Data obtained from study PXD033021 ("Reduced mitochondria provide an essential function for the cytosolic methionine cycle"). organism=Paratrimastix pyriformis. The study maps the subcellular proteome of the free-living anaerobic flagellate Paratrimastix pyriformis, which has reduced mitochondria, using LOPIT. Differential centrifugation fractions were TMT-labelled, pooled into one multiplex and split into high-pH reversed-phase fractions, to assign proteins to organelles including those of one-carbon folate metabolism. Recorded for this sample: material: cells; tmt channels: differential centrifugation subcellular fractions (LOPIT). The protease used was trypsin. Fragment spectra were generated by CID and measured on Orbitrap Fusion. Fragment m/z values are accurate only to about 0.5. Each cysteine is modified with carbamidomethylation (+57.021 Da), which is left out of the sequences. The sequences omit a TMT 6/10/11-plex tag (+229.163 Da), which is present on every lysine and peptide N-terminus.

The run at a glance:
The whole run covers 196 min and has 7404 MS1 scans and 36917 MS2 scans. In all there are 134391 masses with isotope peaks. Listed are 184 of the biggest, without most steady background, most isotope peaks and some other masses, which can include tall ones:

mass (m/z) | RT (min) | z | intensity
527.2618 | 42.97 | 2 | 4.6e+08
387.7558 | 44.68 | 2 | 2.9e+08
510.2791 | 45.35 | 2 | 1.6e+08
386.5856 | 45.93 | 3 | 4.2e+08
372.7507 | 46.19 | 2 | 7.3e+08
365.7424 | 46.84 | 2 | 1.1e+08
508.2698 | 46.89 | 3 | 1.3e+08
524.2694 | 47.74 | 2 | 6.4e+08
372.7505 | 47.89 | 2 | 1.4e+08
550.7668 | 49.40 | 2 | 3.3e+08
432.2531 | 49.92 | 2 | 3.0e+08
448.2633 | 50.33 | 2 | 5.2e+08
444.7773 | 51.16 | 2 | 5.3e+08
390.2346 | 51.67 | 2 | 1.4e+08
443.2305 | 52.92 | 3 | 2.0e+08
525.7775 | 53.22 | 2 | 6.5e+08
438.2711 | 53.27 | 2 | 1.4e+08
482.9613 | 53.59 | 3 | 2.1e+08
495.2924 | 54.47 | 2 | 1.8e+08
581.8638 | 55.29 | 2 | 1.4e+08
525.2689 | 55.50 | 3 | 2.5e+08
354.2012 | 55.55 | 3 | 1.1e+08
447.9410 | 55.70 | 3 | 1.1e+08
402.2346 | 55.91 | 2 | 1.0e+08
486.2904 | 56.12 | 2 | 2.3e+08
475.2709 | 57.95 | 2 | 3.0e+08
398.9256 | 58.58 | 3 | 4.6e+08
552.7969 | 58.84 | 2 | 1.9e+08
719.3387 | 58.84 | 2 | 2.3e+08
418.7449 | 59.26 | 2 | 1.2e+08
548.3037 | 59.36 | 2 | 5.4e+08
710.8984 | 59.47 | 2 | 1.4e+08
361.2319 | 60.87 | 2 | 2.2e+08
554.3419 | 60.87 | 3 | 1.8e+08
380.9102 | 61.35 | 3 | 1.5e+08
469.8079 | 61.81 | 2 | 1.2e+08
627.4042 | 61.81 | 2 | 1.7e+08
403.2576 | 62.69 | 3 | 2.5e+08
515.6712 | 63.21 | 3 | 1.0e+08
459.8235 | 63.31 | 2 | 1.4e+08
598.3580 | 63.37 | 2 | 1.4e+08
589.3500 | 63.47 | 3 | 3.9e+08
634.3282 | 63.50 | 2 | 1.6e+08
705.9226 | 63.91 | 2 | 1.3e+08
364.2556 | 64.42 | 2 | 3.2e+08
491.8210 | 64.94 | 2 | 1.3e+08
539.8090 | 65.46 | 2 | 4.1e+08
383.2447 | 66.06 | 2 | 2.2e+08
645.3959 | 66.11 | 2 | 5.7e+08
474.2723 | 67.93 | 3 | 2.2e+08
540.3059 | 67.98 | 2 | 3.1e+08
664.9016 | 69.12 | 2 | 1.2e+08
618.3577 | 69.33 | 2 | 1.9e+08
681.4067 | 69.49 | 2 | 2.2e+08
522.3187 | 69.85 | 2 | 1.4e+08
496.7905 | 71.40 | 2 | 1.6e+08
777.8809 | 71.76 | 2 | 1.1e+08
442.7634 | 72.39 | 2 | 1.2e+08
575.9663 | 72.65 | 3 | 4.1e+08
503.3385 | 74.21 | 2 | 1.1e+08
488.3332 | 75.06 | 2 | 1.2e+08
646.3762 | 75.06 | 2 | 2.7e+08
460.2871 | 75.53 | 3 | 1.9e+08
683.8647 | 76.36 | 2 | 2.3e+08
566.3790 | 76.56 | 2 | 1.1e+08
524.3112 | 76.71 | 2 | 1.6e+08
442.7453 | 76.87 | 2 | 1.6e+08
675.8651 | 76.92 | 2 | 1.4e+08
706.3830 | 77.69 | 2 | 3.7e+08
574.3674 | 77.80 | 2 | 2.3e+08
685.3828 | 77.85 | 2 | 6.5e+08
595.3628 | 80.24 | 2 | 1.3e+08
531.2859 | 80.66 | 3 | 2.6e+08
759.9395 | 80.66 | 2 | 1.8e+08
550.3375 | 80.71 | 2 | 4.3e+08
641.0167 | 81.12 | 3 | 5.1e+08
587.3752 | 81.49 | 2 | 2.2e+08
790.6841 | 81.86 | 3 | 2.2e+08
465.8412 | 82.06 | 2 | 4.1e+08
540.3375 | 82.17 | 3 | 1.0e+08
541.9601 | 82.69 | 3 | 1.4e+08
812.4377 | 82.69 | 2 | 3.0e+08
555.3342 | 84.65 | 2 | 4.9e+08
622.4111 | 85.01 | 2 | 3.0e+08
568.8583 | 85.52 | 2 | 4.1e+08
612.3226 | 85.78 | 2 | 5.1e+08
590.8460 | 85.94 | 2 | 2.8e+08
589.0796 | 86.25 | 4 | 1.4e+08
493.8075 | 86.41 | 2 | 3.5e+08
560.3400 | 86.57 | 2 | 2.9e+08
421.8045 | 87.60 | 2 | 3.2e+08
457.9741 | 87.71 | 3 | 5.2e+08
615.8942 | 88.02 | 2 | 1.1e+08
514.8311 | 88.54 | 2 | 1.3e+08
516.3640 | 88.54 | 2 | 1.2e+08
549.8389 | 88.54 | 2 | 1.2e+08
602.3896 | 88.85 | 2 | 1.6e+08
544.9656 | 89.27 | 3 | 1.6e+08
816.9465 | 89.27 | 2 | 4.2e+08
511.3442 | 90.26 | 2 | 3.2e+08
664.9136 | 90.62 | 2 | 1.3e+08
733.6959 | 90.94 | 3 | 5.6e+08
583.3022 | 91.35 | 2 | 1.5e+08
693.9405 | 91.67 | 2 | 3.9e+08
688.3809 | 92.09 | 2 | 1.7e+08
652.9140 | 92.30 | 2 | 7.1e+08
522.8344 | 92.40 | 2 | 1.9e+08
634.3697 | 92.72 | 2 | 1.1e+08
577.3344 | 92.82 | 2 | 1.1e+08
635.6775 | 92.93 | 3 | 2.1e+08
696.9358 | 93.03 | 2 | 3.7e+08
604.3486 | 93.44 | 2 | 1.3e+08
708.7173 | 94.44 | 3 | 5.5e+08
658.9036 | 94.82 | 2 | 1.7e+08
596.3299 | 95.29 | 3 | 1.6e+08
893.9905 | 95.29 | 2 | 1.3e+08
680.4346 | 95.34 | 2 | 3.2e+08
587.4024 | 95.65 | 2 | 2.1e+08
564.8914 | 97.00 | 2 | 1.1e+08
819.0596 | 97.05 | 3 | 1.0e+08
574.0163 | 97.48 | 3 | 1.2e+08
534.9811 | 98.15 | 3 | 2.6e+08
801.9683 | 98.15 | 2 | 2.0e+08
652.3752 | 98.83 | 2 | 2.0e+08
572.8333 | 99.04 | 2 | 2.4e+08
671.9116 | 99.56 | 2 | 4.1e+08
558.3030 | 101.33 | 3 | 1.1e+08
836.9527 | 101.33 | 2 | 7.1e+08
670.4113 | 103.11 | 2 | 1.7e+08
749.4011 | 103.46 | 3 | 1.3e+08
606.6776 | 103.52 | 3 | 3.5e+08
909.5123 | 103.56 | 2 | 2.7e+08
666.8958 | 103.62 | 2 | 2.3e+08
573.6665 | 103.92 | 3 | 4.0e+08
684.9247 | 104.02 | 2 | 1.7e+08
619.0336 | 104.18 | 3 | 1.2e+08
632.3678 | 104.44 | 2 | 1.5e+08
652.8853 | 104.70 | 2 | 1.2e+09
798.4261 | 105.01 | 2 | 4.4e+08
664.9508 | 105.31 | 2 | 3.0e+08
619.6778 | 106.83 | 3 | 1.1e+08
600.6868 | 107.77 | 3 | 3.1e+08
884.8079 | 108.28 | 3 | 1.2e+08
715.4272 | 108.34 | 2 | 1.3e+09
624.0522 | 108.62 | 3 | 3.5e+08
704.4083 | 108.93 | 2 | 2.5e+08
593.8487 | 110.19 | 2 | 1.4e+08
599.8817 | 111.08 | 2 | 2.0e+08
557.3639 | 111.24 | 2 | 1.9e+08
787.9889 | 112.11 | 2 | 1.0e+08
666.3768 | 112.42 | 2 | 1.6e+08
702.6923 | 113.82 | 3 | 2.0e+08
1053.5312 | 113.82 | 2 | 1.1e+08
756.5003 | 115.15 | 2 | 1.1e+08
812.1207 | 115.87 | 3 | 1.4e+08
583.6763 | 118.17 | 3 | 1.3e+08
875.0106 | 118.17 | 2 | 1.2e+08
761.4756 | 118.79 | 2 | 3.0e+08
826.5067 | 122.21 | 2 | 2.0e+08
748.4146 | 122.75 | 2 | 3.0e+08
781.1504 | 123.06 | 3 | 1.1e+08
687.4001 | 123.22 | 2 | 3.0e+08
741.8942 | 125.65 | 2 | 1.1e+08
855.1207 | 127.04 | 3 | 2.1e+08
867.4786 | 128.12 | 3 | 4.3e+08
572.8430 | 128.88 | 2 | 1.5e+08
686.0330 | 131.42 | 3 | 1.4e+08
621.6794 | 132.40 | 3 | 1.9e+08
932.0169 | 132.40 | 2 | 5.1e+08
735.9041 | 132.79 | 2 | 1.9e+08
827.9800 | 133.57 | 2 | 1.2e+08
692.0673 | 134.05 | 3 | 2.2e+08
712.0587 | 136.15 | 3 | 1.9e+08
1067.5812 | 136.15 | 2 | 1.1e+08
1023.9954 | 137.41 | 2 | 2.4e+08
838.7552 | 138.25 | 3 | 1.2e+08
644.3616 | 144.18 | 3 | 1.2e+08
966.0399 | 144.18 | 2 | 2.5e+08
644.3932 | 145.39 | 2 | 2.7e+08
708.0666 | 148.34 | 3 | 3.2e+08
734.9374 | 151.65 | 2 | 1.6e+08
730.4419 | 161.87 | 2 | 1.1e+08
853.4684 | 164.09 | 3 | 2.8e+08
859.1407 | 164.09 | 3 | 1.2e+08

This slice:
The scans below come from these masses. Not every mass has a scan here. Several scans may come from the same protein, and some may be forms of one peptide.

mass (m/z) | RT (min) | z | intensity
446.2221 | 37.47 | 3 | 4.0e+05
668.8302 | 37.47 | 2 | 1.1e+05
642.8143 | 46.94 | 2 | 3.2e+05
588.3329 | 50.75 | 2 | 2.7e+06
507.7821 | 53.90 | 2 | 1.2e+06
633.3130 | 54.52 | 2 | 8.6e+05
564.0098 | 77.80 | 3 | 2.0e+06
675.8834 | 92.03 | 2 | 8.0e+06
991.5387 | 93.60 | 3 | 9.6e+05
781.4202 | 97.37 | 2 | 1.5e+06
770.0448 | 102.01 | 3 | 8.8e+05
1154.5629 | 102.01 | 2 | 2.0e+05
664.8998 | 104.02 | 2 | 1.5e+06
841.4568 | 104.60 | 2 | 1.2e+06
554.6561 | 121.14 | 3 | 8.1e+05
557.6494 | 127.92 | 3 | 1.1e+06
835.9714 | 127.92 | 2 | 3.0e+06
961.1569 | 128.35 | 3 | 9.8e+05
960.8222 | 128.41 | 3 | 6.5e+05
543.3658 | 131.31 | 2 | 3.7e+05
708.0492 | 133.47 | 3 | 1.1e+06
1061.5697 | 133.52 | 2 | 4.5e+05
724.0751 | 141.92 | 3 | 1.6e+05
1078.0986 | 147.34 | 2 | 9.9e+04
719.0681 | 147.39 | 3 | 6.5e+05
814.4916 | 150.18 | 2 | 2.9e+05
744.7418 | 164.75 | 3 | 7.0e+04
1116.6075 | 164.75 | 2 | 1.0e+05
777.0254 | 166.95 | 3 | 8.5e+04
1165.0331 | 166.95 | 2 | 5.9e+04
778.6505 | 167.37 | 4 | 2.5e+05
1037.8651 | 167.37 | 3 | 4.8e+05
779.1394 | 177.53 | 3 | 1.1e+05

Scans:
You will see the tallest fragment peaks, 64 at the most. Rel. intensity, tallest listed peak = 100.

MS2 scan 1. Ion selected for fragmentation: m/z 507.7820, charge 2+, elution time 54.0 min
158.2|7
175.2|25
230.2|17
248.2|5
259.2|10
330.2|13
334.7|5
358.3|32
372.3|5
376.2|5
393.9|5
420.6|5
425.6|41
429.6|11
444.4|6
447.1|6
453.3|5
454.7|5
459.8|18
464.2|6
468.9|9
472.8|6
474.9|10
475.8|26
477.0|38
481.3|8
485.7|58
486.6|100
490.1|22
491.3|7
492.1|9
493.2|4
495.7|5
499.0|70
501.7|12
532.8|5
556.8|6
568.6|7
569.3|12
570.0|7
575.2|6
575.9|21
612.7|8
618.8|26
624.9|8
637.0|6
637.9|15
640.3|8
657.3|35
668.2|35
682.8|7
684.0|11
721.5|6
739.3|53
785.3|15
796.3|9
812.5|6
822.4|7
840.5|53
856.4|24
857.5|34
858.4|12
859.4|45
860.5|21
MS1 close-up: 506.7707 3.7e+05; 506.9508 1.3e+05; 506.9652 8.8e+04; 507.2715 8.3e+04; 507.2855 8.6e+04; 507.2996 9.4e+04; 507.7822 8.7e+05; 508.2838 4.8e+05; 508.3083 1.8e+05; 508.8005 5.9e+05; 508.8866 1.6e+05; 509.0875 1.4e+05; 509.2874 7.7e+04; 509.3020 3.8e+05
Sequence: unidentified

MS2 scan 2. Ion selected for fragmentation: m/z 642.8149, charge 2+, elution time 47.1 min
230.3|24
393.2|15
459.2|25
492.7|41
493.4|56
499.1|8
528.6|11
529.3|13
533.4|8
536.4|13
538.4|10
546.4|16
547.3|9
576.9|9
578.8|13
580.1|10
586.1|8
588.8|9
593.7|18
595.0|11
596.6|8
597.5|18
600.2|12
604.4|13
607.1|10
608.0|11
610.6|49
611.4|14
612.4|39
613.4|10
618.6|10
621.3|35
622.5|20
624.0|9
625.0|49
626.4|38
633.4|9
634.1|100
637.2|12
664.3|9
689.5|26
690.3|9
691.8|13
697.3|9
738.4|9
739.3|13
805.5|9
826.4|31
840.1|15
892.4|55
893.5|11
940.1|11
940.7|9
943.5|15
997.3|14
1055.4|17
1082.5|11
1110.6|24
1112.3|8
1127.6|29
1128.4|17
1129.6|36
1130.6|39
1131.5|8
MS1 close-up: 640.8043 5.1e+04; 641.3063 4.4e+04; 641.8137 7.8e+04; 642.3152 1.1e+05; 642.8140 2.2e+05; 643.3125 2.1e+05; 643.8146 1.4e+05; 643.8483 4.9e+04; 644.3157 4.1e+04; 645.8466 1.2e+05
Sequence: YGSCENGIR (prob. 70%)
Ion assignments:
mz,ion
230.3,y_4++
393.2,b_1
459.2,y_4
634.1,parent-H2O++
697.3,b_4
826.4,b_5
892.4,y_8
893.5,y_8 iso1
997.3,b_7
1110.6,b_8

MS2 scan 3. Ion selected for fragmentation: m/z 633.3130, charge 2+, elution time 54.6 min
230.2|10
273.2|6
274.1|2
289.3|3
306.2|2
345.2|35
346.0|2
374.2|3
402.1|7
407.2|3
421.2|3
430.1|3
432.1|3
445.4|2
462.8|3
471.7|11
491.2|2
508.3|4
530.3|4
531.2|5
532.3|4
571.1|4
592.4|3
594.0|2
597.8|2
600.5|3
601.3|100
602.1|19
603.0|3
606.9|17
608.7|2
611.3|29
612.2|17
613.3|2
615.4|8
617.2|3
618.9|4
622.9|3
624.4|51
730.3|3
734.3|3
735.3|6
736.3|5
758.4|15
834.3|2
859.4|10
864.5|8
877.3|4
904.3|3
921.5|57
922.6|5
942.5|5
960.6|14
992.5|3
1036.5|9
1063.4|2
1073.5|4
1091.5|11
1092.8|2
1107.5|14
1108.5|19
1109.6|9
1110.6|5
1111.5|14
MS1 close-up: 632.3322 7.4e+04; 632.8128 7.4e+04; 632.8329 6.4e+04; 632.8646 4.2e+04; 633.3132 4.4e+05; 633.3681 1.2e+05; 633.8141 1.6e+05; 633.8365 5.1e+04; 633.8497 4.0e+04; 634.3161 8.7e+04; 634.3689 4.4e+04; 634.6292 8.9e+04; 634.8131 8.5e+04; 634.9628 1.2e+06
Sequence: DGPMQTTMR (prob. 99%)
Ion assignments:
mz,ion
306.2,y_2
345.2,b_1
374.2,a_2
407.2,y_3
491.2,y_4-NH3
508.3,y_4
624.4,parent-H2O++
758.4,b_5
859.4,b_6
864.5,y_7
921.5,y_8
922.6,y_8 iso1
942.5,b_7-H2O
960.6,b_7
1073.5,b_8-H2O
1091.5,b_8

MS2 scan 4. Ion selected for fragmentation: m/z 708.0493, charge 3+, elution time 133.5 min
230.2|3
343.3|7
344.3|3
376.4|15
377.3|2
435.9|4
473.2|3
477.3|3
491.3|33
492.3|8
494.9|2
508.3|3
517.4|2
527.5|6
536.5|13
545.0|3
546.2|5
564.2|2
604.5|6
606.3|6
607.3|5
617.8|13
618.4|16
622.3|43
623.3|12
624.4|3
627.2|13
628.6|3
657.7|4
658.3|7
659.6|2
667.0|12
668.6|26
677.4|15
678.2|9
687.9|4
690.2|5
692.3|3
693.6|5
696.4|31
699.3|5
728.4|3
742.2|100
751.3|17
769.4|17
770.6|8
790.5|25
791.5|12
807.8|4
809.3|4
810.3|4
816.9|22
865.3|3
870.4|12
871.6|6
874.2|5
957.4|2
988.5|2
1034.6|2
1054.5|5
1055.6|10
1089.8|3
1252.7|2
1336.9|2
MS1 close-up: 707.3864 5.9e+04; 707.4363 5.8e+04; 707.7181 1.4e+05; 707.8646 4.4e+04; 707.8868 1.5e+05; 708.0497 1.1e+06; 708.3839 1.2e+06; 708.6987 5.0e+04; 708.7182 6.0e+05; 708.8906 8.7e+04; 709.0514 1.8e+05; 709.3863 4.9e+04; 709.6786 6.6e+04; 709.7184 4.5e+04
Sequence: NLGLYPTTYTFMDK (prob. 99%)
Ion assignments:
mz,ion
376.4,y_1
377.3,y_1 iso1
473.2,y_2-H2O
491.3,y_2
492.3,y_2 iso1
494.9,b_7++
517.4,y_6++
536.5,b_8-H2O++
618.4,y_8++
622.3,y_3
623.3,y_3 iso1
627.2,b_9++ or b_4
667.0,y_9++
668.6,b_10-H2O++
677.4,b_10++
742.2,b_11-H2O++
751.3,y_4-H2O or b_11++
769.4,y_4
790.5,b_5
791.5,b_5 iso1
816.9,b_12++
870.4,y_5
871.6,y_5 iso1
874.2,b_13++
988.5,b_7
1252.7,b_9

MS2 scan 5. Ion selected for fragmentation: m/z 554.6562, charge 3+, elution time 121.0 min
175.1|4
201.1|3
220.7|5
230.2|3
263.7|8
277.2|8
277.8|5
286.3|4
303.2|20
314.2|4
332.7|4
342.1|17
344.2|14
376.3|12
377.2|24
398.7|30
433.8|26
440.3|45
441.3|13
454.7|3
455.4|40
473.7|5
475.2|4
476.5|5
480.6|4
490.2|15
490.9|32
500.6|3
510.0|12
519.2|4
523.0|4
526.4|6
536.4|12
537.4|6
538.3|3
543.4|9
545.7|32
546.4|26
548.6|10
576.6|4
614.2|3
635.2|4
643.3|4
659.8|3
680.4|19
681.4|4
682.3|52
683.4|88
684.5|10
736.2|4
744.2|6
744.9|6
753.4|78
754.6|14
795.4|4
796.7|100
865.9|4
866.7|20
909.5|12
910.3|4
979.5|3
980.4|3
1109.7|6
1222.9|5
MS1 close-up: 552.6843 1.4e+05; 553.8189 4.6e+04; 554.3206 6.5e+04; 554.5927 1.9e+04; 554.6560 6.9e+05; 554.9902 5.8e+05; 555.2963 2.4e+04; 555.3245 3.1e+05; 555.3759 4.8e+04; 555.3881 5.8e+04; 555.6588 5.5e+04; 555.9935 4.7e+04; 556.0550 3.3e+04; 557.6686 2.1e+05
Sequence: NPLEIIAELHQR (prob. 99%)
Ion assignments:
mz,ion
175.1,y_1
220.7,y_3++
277.2,y_4++
303.2,y_2
344.2,b_1
377.2,y_6++
398.7,b_5++
433.8,y_7++
440.3,y_3
455.4,b_6++
490.2,y_8++
526.4,a_3
536.4,b_3-H2O or y_4-NH3
548.6,parent-H2O+++
680.4,b_10++
682.3,y_5
683.4,b_4
684.5,b_4 iso1
753.4,y_6
796.7,b_5
909.5,b_6
979.5,y_8
1109.7,b_8
1222.9,b_9

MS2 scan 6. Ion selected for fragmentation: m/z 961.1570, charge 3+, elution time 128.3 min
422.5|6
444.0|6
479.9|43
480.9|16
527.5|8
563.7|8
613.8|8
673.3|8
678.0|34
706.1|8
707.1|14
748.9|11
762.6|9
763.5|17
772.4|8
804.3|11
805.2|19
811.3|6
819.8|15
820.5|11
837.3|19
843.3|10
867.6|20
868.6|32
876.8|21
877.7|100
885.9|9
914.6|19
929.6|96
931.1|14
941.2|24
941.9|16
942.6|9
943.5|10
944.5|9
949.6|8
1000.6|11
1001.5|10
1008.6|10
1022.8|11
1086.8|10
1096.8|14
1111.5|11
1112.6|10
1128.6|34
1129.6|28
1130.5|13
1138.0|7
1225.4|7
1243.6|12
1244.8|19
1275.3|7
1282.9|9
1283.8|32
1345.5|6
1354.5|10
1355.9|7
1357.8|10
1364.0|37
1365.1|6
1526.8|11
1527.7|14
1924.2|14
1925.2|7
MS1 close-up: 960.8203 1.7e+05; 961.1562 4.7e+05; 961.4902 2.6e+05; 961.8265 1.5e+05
Sequence: SPLCRDPVAEGLLDQYFQQTSAR at M+1 (prob. 90%); alternatively SPLCRDPVAEGLLDQ(+0.98)YFQQTSAR (prob. 5%)
Ion assignments, assuming the first:
mz,ion
422.5,b_5++
479.9,b_6++
527.5,b_3
673.3,y_6-NH3
678.0,b_10++
837.3,y_7
843.3,b_5
876.8,b_14++
941.2,b_15++
1000.6,y_8
1022.8,b_16++
1111.5,y_9-NH3
1128.6,y_9
1129.6,y_9 iso1
1243.6,y_10
1282.9,y_22++
1354.5,b_10
1526.8,y_13

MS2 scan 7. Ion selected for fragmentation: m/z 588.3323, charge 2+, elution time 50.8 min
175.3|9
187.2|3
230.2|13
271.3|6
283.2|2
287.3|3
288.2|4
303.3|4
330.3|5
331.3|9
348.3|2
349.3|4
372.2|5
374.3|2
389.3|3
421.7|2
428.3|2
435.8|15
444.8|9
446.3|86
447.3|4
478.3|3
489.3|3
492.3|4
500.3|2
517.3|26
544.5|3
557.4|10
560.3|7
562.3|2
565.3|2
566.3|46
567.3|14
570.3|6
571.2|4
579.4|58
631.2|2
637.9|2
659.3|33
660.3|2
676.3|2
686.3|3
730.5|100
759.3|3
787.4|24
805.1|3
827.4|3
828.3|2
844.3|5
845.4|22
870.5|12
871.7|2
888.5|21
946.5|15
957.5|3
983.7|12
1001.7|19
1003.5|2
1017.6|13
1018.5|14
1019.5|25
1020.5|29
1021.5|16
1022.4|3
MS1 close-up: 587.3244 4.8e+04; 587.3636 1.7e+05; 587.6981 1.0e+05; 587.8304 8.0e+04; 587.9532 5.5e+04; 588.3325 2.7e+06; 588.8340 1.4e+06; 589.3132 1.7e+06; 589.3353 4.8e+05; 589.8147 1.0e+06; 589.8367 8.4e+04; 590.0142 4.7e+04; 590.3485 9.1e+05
Sequence: TDAAAQTLR (prob. 99%)
Ion assignments:
mz,ion
175.3,y_1
271.3,y_2-NH3
288.2,y_2
303.3,a_1
331.3,b_1
372.2,y_3-NH3
389.3,y_3
428.3,b_2-H2O
446.3,b_2
447.3,b_2 iso1
489.3,a_3
517.3,b_3 or y_4
560.3,a_4
579.4,parent-H2O++
659.3,y_6 or b_5
730.5,y_7
787.4,b_6
827.4,y_8-H2O
845.4,y_8
870.5,b_7-H2O
888.5,b_7
983.7,b_8-H2O
1001.7,b_8

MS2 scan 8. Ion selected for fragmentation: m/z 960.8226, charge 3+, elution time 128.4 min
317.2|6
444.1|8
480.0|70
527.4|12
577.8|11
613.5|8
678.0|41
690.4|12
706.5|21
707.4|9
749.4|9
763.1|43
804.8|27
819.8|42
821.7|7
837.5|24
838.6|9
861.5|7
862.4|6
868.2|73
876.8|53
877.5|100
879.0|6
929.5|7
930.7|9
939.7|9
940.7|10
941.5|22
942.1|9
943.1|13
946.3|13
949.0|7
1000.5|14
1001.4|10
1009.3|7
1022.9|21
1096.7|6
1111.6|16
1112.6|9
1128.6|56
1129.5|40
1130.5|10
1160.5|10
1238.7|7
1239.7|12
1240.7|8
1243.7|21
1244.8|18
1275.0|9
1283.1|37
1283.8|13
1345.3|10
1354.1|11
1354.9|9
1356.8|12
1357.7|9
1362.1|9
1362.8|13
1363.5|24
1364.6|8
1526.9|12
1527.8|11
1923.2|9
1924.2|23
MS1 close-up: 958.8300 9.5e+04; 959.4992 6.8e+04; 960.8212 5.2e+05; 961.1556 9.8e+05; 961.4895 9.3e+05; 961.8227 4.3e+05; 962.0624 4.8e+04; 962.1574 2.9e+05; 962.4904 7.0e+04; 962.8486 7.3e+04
Sequence: SPLCRDPVAEGLLDQYFQQTSAR (prob. 99%)
Ion assignments:
mz,ion
317.2,b_1
480.0,b_6++
527.4,b_3
577.8,b_8++
613.5,b_9++
678.0,b_10++
690.4,y_6
706.5,b_11++
763.1,b_12++
819.8,b_13++
837.5,y_7
838.6,y_7 iso1
868.2,b_14-H2O++
876.8,b_14++
941.5,b_6-NH3 or b_15++
1000.5,y_8
1001.4,y_8 iso1
1022.9,b_16++
1111.6,y_9-NH3
1112.6,y_9-NH3 iso1
1128.6,y_9
1129.5,y_9 iso1
1160.5,b_18++
1243.7,y_10
1244.8,y_10 iso1
1275.0,b_20++
1354.1,b_22++
1356.8,y_11
1357.7,y_11 iso1
1526.9,y_13
1527.8,y_13 iso1
1923.2,y_17

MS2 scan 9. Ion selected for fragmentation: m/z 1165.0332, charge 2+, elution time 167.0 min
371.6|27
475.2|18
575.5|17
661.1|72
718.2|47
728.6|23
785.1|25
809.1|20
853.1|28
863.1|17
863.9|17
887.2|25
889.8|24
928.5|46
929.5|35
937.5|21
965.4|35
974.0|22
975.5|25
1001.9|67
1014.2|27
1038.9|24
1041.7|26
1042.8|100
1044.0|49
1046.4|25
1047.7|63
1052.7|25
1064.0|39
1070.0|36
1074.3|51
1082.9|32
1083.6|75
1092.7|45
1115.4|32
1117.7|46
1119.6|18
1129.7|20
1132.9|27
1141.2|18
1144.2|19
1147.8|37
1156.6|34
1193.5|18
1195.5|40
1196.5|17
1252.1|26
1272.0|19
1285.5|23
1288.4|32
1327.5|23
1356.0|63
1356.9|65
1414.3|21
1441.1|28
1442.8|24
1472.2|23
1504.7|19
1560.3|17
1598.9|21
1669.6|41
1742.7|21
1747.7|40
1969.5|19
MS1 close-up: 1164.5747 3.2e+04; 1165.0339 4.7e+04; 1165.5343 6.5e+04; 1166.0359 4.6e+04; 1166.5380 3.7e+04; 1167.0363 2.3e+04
Sequence: SGTWGPILDQASCGSCWAF (prob. 90%)
Ion assignments:
mz,ion
475.2,b_3
661.1,b_4
718.2,b_5
887.2,y_7
928.5,b_7
929.5,b_7 iso1
1041.7,b_8
1288.4,y_11
1442.8,b_12

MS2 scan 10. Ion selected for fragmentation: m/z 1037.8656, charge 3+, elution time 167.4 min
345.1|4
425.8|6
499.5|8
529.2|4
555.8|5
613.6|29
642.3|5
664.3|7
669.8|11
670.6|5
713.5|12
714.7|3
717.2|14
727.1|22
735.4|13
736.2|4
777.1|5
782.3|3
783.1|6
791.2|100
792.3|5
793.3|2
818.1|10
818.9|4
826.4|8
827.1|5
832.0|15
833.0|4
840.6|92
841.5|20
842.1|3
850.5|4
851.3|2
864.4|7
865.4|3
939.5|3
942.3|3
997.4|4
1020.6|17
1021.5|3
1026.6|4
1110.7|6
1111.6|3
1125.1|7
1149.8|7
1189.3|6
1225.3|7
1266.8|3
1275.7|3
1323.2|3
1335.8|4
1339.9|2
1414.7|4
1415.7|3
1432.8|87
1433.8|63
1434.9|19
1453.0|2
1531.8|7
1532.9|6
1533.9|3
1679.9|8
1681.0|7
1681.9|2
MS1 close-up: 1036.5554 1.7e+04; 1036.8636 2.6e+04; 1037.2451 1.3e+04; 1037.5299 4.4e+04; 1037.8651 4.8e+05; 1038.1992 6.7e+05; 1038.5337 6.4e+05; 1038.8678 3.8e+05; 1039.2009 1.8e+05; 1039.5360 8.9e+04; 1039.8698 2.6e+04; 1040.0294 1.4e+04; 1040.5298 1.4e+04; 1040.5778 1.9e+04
Sequence: DALIAHFIDLNQVPWEGVEATLCDR (prob. 99%)
Ion assignments:
mz,ion
345.1,b_1
425.8,b_6++
499.5,b_7++
529.2,b_3
613.6,b_9++
642.3,b_4
664.3,y_5
669.8,b_10++
713.5,b_5
714.7,b_5 iso1
717.2,y_12++
727.1,b_11++
735.4,y_6
791.2,b_12++
840.6,b_13++
850.5,b_6
851.3,b_6 iso1
864.4,y_7
865.4,y_7 iso1
997.4,b_7
1020.6,y_9
1021.5,y_9 iso1
1110.7,b_8
1111.6,b_8 iso1
1189.3,b_19++
1335.8,y_11
1414.7,y_12-H2O
1415.7,y_12-H2O iso1
1432.8,y_12
1433.8,y_12 iso1
1453.0,b_11
1531.8,y_13
1532.9,y_13 iso1
1679.9,b_13
1681.0,b_13 iso1

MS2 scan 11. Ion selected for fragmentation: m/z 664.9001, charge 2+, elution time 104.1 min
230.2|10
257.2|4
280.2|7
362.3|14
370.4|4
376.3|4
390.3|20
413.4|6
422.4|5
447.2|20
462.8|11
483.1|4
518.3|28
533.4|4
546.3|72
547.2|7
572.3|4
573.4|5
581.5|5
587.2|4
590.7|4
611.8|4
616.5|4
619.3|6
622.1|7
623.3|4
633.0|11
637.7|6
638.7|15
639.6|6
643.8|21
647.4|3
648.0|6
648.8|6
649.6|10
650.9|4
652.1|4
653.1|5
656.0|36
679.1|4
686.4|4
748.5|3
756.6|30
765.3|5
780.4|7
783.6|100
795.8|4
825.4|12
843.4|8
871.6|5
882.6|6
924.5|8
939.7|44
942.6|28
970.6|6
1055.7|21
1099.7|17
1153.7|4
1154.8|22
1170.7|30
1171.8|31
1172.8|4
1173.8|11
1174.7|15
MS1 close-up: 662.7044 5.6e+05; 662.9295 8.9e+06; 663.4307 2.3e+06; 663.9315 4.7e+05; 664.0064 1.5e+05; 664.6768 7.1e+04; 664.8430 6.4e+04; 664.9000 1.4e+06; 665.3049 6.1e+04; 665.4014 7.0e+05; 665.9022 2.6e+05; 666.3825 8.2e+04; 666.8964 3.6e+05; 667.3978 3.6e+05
Sequence: CGVPLSVIVR (prob. 99%)
Ion assignments:
mz,ion
257.2,y_2-NH3
362.3,a_1
370.4,y_3-NH3
390.3,b_1
447.2,b_2
518.3,a_3
546.3,b_3
547.2,b_3 iso1
573.4,y_5
656.0,parent-H2O++
756.6,b_5
783.6,y_7
843.4,b_6
882.6,y_8
939.7,y_9
942.6,b_7
1055.7,b_8
1154.8,b_9

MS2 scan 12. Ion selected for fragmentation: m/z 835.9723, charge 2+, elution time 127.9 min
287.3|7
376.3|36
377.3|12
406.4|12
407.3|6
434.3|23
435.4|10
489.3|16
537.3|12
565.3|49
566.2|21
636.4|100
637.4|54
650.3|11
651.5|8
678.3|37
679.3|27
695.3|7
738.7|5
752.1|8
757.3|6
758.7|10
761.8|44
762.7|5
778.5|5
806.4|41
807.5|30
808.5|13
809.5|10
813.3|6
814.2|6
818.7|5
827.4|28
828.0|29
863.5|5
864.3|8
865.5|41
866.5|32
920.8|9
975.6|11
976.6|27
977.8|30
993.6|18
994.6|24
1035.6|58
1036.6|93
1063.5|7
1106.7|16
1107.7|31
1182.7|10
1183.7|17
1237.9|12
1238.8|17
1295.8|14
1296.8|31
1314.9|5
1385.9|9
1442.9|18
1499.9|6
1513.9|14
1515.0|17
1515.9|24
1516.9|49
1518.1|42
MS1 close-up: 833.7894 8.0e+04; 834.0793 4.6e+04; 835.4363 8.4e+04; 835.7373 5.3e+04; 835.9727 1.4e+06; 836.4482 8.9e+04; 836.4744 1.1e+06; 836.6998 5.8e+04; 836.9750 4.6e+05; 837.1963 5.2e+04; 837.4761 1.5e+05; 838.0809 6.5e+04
Sequence: GFMIQGGDFLK (prob. 99%)
Ion assignments:
mz,ion
287.3,b_1
376.3,y_1
377.3,y_1 iso1
406.4,a_2
434.3,b_2
489.3,y_2
537.3,a_3
565.3,b_3
566.2,b_3 iso1
636.4,y_3
637.4,y_3 iso1
650.3,a_4
678.3,b_4
778.5,a_5
806.4,b_5
863.5,b_6
865.5,y_6
975.6,y_7-H2O
976.6,y_7-NH3
993.6,y_7
1035.6,b_8
1106.7,y_8
1182.7,b_9
1237.9,y_9
1295.8,b_10

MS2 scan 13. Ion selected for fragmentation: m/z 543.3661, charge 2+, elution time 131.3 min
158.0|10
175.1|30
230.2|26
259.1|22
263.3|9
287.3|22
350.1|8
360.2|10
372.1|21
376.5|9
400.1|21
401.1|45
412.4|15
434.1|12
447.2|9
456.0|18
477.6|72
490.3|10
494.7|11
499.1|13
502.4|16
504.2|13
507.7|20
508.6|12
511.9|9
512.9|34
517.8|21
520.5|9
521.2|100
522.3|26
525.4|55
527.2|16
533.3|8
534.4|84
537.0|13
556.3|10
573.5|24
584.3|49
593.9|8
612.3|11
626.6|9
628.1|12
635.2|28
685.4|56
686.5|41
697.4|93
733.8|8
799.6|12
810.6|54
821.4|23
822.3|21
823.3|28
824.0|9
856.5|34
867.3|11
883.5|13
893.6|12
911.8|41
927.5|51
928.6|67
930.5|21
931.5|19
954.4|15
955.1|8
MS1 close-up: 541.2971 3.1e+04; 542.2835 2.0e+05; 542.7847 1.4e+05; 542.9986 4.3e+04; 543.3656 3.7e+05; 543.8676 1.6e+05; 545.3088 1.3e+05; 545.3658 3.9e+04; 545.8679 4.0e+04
Sequence: GLLALLTR (prob. 99%)
Ion assignments:
mz,ion
158.0,y_1-NH3
175.1,y_1
259.1,a_1 or y_2-NH3
287.3,b_1 or y_5++
372.1,a_2 or y_3-NH3
400.1,b_2
502.4,y_4
534.4,parent-H2O++
556.3,y_5-NH3 or a_4
573.5,y_5
584.3,b_4
686.5,y_6
697.4,b_5
799.6,y_7
810.6,b_6
893.6,b_7-H2O
911.8,b_7

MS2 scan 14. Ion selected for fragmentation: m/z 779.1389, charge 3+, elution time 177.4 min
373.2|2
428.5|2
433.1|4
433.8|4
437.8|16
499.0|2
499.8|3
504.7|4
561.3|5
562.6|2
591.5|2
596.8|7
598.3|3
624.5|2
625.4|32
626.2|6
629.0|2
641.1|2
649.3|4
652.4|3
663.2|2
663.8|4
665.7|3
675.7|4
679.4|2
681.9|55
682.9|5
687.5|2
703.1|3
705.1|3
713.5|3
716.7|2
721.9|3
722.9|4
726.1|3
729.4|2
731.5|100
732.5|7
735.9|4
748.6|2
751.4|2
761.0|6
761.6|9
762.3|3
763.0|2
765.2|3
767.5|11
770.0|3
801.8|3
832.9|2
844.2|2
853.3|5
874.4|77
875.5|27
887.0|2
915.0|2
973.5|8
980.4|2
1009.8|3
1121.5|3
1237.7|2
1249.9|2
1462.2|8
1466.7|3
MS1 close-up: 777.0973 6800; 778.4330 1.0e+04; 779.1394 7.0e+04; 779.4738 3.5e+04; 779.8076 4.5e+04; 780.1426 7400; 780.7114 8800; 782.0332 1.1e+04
Sequence: IPINLLDIAGLVPGASEGK (prob. 90%)
Ion assignments:
mz,ion
433.1,y_2
437.8,y_7++
625.4,b_10++
681.9,b_11++
721.9,y_13++
731.5,b_12++
874.4,y_7
973.5,y_8
1249.9,b_10

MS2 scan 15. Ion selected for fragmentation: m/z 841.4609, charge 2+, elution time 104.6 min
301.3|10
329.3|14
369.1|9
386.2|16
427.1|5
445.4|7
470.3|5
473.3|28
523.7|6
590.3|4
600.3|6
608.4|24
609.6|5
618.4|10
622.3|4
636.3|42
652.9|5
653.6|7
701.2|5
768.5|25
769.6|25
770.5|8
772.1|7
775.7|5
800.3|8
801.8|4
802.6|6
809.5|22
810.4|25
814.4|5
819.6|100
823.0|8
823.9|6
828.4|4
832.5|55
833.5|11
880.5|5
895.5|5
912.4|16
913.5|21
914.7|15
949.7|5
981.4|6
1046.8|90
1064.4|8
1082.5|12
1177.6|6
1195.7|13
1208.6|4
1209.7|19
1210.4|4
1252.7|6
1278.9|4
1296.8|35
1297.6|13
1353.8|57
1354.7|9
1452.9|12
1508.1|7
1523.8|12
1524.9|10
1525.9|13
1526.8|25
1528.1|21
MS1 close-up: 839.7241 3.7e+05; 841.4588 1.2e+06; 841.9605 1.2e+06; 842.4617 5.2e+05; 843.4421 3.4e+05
Sequence: VGSYPFTTITPNR (prob. 99%)
Ion assignments:
mz,ion
301.3,a_1
329.3,b_1
386.2,y_3 or b_2
445.4,a_3
470.3,y_4-NH3
473.3,b_3
600.3,y_5
608.4,a_4
618.4,b_4-H2O
636.3,b_4
802.6,y_7
832.5,parent-H2O++
880.5,b_6
949.7,y_8
981.4,b_7
1046.8,y_9
1082.5,b_8
1177.6,b_9-H2O
1195.7,b_9
1209.7,y_10
1296.8,y_11 or b_10
1353.8,y_12
1354.7,y_12 iso1
1508.1,b_12

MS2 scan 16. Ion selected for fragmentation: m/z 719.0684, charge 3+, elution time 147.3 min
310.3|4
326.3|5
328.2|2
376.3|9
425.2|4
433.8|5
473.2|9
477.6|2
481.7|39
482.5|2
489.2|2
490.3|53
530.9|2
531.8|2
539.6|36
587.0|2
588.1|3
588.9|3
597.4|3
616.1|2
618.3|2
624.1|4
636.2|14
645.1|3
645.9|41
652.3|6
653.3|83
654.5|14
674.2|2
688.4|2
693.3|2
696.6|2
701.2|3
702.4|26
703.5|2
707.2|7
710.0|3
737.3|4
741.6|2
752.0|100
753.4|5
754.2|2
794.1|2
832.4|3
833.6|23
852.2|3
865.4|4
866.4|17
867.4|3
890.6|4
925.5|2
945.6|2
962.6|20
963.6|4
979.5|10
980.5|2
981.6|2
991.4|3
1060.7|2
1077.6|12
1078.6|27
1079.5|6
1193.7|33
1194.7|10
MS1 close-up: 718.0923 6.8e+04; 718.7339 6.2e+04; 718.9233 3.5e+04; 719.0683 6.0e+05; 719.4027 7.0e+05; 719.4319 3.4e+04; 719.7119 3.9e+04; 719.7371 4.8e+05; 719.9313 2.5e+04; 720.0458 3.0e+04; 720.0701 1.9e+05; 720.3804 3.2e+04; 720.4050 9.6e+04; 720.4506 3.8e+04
Sequence: CAYLELVDPLVYNK (prob. 99%)
Ion assignments:
mz,ion
376.3,y_1
481.7,y_6++
490.3,y_2
539.6,y_7++ or b_7++
597.4,b_8++
653.3,y_3
693.3,b_10-H2O++
702.4,b_10++
710.0,y_10++
752.0,b_11++
833.6,b_12++
865.4,y_5
866.4,b_5
867.4,b_5 iso1
890.6,b_13++
945.6,y_6-NH3
962.6,y_6
963.6,y_6 iso1
979.5,b_6
980.5,b_6 iso1
1077.6,y_7
1078.6,b_7
1079.5,b_7 iso1
1193.7,b_8
1194.7,b_8 iso1

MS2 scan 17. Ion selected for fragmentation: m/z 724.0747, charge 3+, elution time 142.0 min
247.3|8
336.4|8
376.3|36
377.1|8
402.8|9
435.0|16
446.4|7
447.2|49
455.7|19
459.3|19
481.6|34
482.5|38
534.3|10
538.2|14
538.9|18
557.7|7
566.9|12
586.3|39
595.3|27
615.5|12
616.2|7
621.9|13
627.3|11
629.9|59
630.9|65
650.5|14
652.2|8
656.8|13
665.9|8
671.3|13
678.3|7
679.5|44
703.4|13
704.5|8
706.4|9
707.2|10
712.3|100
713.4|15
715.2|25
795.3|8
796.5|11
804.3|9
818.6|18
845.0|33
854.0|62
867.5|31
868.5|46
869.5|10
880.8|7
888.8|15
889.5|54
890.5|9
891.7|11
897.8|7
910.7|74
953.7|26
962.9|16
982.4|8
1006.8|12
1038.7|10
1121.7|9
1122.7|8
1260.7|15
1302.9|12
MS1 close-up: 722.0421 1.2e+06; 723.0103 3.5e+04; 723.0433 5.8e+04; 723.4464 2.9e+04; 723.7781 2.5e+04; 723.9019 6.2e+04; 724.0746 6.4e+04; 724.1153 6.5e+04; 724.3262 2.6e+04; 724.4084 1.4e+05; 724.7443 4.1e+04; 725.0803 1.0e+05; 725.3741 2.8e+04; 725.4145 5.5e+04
Sequence: SWTEALQSGAPPTLLLTR (prob. 90%)
Ion assignments:
mz,ion
455.7,y_8++
586.3,b_9-H2O++ or b_3-H2O
595.3,b_9++
615.5,y_5
621.9,b_10-H2O++
627.3,y_12++
630.9,b_10++
679.5,b_11++
796.5,y_7-NH3
804.3,b_5
891.7,b_15++
910.7,y_8
1038.7,y_10
1260.7,b_10

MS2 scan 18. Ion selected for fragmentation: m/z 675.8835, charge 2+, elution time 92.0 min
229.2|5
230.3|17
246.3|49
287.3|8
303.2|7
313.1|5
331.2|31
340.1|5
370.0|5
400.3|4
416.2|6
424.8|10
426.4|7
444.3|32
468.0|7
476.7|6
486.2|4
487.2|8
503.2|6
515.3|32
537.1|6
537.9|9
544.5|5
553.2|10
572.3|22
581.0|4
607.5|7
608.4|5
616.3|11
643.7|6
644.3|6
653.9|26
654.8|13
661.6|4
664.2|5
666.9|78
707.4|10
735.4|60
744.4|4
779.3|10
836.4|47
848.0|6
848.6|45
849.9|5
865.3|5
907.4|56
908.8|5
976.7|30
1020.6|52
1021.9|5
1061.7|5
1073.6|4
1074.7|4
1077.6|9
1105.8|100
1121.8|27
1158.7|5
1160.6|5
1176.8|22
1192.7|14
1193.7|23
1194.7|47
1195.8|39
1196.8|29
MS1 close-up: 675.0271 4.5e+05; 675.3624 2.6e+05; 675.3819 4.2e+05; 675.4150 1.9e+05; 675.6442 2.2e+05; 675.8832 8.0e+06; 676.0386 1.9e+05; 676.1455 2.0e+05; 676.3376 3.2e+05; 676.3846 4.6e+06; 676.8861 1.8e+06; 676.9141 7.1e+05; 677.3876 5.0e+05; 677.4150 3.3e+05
Sequence: TLAGYLQEAR (prob. 99%)
Ion assignments:
mz,ion
229.2,y_2-NH3
246.3,y_2
303.2,a_1
331.2,b_1
416.2,a_2
426.4,b_2-H2O
444.3,b_2
486.2,y_4-NH3
487.2,a_3
503.2,y_4
515.3,b_3
544.5,a_4
572.3,b_4
616.3,y_5
666.9,parent-H2O++
707.4,a_5
735.4,b_5
779.3,y_6
836.4,y_7
848.6,b_6
907.4,y_8
976.7,b_7
1020.6,y_9
1077.6,a_8
1105.8,b_8
1158.7,b_9-H2O
1176.8,b_9

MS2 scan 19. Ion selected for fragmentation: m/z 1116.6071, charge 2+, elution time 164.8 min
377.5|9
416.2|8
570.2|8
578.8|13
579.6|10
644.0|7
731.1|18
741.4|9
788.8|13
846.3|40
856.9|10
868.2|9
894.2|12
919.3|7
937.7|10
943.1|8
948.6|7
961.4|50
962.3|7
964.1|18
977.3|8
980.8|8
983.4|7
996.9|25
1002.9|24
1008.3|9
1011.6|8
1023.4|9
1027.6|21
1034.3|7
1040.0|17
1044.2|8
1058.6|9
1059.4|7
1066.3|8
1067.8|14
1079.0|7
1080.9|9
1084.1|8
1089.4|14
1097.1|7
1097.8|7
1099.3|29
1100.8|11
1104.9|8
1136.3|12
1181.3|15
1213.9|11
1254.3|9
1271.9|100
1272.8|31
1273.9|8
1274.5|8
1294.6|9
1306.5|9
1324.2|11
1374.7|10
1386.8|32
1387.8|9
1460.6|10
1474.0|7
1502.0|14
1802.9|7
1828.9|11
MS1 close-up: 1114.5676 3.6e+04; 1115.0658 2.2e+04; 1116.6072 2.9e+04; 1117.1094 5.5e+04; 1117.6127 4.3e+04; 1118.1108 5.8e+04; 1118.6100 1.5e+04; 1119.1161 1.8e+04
Sequence: SVSLDDDPLNSGFLLALAR (prob. 85%)
Ion assignments:
mz,ion
416.2,b_2
846.3,b_6
961.4,b_7
962.3,b_7 iso1
1058.6,b_8
1271.9,y_12
1272.8,y_12 iso1
1386.8,y_13
1387.8,y_13 iso1
1502.0,y_14
1802.9,b_15

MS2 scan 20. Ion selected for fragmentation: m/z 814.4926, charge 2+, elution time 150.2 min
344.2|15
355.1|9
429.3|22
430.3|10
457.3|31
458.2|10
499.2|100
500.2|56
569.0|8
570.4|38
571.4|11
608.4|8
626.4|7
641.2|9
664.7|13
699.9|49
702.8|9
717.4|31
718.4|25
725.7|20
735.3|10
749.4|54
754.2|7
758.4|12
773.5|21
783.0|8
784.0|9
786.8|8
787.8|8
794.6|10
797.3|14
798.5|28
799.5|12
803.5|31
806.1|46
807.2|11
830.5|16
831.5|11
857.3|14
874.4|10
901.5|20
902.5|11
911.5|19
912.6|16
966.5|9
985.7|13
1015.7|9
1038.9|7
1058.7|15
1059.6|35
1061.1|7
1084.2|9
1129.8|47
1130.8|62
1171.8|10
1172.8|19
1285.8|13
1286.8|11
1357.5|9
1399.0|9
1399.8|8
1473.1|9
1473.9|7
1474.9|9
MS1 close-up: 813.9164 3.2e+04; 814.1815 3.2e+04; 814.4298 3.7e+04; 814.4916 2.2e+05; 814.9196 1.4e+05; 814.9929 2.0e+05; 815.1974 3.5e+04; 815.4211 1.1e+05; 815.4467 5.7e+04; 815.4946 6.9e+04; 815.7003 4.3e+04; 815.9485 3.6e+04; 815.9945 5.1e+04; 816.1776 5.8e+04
Sequence: not identified

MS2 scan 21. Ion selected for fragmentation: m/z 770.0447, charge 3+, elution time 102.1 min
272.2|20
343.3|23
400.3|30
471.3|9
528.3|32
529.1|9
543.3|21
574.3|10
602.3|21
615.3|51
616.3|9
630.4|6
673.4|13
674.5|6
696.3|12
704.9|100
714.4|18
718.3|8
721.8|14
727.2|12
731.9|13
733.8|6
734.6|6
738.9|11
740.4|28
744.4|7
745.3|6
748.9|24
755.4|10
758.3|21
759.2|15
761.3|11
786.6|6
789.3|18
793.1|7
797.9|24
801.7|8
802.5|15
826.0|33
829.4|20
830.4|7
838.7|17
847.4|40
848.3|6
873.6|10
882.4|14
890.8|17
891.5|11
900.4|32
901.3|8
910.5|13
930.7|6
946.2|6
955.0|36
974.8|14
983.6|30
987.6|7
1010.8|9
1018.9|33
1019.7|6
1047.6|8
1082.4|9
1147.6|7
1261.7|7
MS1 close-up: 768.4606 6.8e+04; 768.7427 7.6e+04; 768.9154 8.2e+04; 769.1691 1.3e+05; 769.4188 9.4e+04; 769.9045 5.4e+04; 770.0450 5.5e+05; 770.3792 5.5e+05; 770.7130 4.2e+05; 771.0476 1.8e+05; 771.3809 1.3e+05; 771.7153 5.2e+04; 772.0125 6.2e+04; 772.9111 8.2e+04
Sequence: ISISENNCNFADVSGAGAPR (prob. 99%)
Ion assignments:
mz,ion
272.2,y_2
343.3,b_1 or y_3
400.3,y_4
471.3,y_5
528.3,y_6
543.3,b_3
615.3,y_7
616.3,y_7 iso1
630.4,b_4
704.9,b_10++
714.4,y_8
718.3,y_14++
740.4,b_11++
797.9,b_12++
829.4,y_9
830.4,y_9 iso1
838.7,b_13-H2O++
847.4,b_13++
873.6,b_6
890.8,b_14++
900.4,y_10
901.3,y_10 iso1
910.5,b_15-H2O++
946.2,b_16-H2O++
955.0,b_16++
983.6,y_19++ or b_17++
987.6,b_7
1018.9,b_18++
1047.6,y_11
1147.6,b_8
1261.7,b_9

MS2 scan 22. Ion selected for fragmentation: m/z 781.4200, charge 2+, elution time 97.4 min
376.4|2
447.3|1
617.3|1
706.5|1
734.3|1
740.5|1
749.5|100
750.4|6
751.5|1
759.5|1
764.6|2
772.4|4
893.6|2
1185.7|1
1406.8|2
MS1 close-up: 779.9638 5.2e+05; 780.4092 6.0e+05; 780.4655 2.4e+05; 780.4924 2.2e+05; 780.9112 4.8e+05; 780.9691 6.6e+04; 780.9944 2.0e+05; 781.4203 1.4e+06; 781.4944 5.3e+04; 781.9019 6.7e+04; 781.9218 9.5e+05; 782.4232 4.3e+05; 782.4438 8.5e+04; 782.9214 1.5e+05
Sequence: M(+15.99)YEEFGLAK (prob. 90%)
Ion assignments:
mz,ion
376.4,y_1
447.3,y_2
764.6,y_5
772.4,parent-H2O++

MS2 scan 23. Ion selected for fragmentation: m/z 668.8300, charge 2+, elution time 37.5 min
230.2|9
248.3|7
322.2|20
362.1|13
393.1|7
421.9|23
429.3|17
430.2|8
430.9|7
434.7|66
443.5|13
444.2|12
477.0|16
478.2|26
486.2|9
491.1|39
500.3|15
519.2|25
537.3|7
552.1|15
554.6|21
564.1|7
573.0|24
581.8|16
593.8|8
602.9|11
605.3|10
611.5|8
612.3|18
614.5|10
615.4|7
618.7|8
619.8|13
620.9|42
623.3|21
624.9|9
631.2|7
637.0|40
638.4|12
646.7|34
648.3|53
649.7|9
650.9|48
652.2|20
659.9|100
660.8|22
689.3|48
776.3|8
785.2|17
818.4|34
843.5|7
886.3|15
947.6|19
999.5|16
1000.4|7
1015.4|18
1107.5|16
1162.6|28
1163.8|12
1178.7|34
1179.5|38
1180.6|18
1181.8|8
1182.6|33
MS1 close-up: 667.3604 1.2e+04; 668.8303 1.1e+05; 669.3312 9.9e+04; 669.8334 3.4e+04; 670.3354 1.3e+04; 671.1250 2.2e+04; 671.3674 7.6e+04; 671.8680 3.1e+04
Sequence: CEEHTIYR (prob. 99%)
Ion assignments:
mz,ion
393.1,b_4++
491.1,a_2
500.3,b_6++
519.2,b_2
581.8,b_7++
631.2,b_3-NH3
648.3,b_3
659.9,parent-H2O++
689.3,y_5
785.2,b_4
818.4,y_6
886.3,b_5
999.5,b_6
1000.4,b_6 iso1
1162.6,b_7

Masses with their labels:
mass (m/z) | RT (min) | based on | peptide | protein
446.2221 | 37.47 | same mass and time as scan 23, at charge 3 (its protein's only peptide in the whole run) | CEEHTIYR | Uncharacterized protein (A0ABQ8U616) (rests on one peptide)
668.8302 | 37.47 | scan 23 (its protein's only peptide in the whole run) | CEEHTIYR | Uncharacterized protein (A0ABQ8U616) (rests on one peptide)
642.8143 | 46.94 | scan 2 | YGSCENGIR (uncertain) | 45.2 kDa GTP-binding protein (A0ABQ8UHV3), if the peptide is right
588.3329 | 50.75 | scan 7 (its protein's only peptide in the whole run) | TDAAAQTLR | Ubiquitin-like modifier-activating enzyme 5 (A0ABQ8ULP4) (rests on one peptide)
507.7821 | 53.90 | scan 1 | unknown | -
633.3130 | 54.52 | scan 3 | DGPMQTTMR | Thiol protease aleurain (A0ABQ8UUF0)
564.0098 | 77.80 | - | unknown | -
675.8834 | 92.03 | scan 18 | TLAGYLQEAR | Phosphoglucomutase (A0ABQ8UQT0)
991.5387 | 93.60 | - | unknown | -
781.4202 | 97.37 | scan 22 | M(+15.99)YEEFGLAK | Phosphoglucomutase (A0ABQ8UQT0)
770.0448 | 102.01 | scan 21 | ISISENNCNFADVSGAGAPR | Thiol protease aleurain (A0ABQ8UUF0)
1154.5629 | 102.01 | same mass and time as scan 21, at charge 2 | ISISENNCNFADVSGAGAPR | Thiol protease aleurain (A0ABQ8UUF0)
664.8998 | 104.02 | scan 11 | CGVPLSVIVR | Phospholipid/glycerol acyltransferase domain-containing protein (A0ABQ8US52)
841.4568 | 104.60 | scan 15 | VGSYPFTTITPNR | 45.2 kDa GTP-binding protein (A0ABQ8UHV3)
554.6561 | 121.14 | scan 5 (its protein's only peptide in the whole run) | NPLEIIAELHQR | Nuclear pore complex protein (A0ABQ8UQW8) (rests on one peptide)
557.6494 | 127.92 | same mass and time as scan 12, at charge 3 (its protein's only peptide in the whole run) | GFMIQGGDFLK | Peptidyl-prolyl cis-trans isomerase (A0ABQ8UCK2) (rests on one peptide)
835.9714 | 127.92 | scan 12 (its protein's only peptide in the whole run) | GFMIQGGDFLK | Peptidyl-prolyl cis-trans isomerase (A0ABQ8UCK2) (rests on one peptide)
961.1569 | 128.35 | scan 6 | SPLCRDPVAEGLLDQYFQQTSAR at M+1 | Phosphoglucomutase (A0ABQ8UQT0)
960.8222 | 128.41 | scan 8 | SPLCRDPVAEGLLDQYFQQTSAR | Phosphoglucomutase (A0ABQ8UQT0)
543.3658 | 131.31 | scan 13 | GLLALLTR | Thermostable carboxypeptidase 1 (A0ABQ8UWN3)
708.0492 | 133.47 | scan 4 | NLGLYPTTYTFMDK | Phospholipid/glycerol acyltransferase domain-containing protein (A0ABQ8US52)
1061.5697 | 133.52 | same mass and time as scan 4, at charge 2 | NLGLYPTTYTFMDK | Phospholipid/glycerol acyltransferase domain-containing protein (A0ABQ8US52)
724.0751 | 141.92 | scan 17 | SWTEALQSGAPPTLLLTR | Thermostable carboxypeptidase 1 (A0ABQ8UWN3)
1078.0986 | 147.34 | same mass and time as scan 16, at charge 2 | CAYLELVDPLVYNK | Phosphoglucomutase (A0ABQ8UQT0)
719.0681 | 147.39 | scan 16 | CAYLELVDPLVYNK | Phosphoglucomutase (A0ABQ8UQT0)
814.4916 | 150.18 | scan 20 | unknown | -
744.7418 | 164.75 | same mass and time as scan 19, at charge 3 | SVSLDDDPLNSGFLLALAR | Thermostable carboxypeptidase 1 (A0ABQ8UWN3)
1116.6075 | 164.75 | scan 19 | SVSLDDDPLNSGFLLALAR | Thermostable carboxypeptidase 1 (A0ABQ8UWN3)
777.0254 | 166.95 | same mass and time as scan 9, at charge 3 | SGTWGPILDQASCGSCWAF | Thiol protease aleurain (A0ABQ8UUF0)
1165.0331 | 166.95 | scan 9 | SGTWGPILDQASCGSCWAF | Thiol protease aleurain (A0ABQ8UUF0)
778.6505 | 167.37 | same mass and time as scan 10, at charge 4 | DALIAHFIDLNQVPWEGVEATLCDR | Phosphoglucomutase (A0ABQ8UQT0)
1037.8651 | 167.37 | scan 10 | DALIAHFIDLNQVPWEGVEATLCDR | Phosphoglucomutase (A0ABQ8UQT0)
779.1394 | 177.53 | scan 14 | IPINLLDIAGLVPGASEGK | 45.2 kDa GTP-binding protein (A0ABQ8UHV3)

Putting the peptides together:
- Scans 3, 9 and 21: 3 peptides of Thiol protease aleurain (PAPYR_1118, A0ABQ8UUF0). These scans cover residues 102-120, 231-239 and 297-316 of its 552 residues.
- Scans 4 and 11: 2 peptides of Phospholipid/glycerol acyltransferase domain-containing protein (PAPYR_1783, A0ABQ8US52). These scans cover residues 150-159 and 243-256 of its 264 residues.
- Scans 6, 8, 10, 16, 18 and 22: 5 peptides of Phosphoglucomutase (PAPYR_2084, A0ABQ8UQT0). These scans cover residues 78-91, 175-222, 256-264 and 445-454 of its 597 residues.
- Scans 13, 17 and 19: 3 peptides of Thermostable carboxypeptidase 1 (PAPYR_1350, A0ABQ8UWN3). These scans cover residues 3009-3027, 3389-3396 and 4958-4975 of its 5050 residues.
- Scans 14 and 15: 2 peptides of 45.2 kDa GTP-binding protein (PAPYR_7652, A0ABQ8UHV3). These scans cover residues 38-50 and 84-102 of its 461 residues. Scan 2 may belong here too.